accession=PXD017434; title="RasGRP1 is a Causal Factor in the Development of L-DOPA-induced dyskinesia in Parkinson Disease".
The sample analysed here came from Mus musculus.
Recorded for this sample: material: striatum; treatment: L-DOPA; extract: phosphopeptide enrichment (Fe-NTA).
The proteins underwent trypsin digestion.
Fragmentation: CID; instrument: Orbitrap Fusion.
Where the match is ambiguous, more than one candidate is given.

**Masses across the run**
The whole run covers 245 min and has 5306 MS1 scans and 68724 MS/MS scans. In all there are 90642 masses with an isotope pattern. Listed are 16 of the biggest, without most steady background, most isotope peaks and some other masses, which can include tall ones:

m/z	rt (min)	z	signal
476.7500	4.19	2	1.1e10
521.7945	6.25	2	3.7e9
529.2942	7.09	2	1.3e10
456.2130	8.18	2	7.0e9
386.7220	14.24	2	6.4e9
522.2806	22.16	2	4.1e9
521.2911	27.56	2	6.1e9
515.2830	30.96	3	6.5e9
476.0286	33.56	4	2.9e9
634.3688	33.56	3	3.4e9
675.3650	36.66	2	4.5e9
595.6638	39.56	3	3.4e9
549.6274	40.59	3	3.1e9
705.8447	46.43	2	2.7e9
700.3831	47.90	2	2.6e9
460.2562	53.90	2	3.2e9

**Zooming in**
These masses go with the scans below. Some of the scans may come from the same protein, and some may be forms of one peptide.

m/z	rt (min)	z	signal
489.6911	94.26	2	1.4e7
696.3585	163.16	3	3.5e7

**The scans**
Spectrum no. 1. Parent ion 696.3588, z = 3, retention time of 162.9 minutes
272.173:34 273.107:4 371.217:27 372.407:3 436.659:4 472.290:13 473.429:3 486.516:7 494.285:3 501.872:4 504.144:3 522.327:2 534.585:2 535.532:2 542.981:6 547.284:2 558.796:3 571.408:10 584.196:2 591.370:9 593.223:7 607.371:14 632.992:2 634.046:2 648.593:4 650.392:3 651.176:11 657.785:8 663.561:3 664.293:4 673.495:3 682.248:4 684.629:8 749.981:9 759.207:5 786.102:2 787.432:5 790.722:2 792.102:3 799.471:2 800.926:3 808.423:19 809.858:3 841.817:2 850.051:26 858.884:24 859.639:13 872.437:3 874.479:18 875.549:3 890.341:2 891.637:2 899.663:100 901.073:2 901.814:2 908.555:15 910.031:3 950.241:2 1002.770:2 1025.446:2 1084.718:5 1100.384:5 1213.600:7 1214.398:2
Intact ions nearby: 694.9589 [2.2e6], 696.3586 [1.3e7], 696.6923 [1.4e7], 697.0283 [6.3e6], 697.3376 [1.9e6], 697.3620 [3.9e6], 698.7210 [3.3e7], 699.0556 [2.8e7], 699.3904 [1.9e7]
Interpretation: [TMT6plex]-ITFT[Phospho]PSSGISSEVTVPR
Confidence: uncertain, 40%
Other possibilities: [TMT6plex]-ITFTPSS[Phospho]GISSEVTVPR (outside chance, 30%); [TMT6plex]-ITFTPS[Phospho]SGISSEVTVPR (outside chance, 20%)
Fragment ions (top candidate):
- y2, 272.173
- y4, 472.290
- y9++, 494.285
- b3, 591.370
- y7, 787.432
- y8, 874.479
- b9, 1213.600

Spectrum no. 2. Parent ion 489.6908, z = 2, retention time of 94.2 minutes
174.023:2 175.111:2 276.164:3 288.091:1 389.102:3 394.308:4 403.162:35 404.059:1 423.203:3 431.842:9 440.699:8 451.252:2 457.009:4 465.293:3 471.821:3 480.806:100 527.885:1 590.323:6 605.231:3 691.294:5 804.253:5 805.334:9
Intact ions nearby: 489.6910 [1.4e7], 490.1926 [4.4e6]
Interpretation: [Acetyl]-MNTS[Phospho]FTR
Confidence: uncertain, 55%
Other possibilities: [Acetyl]-MNT[Phospho]SFTR (uncertain, 40%)
Fragment ions (top candidate):
- y1, 175.111
- y2, 276.164
- b2, 288.091
- y6++, 403.162
- p-H3PO4++, 440.699
- b5-H3PO4, 605.231
- y5, 691.294
- b6, 804.253
- y6, 805.334

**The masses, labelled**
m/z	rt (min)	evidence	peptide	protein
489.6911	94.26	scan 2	[Acetyl]-MNTS[Phospho]FTR (site uncertain)	Cnp
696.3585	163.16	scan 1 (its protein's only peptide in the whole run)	[TMT6plex]-ITFT[Phospho]PSSGISSEVTVPR (site uncertain)	Tnr (rests on one peptide)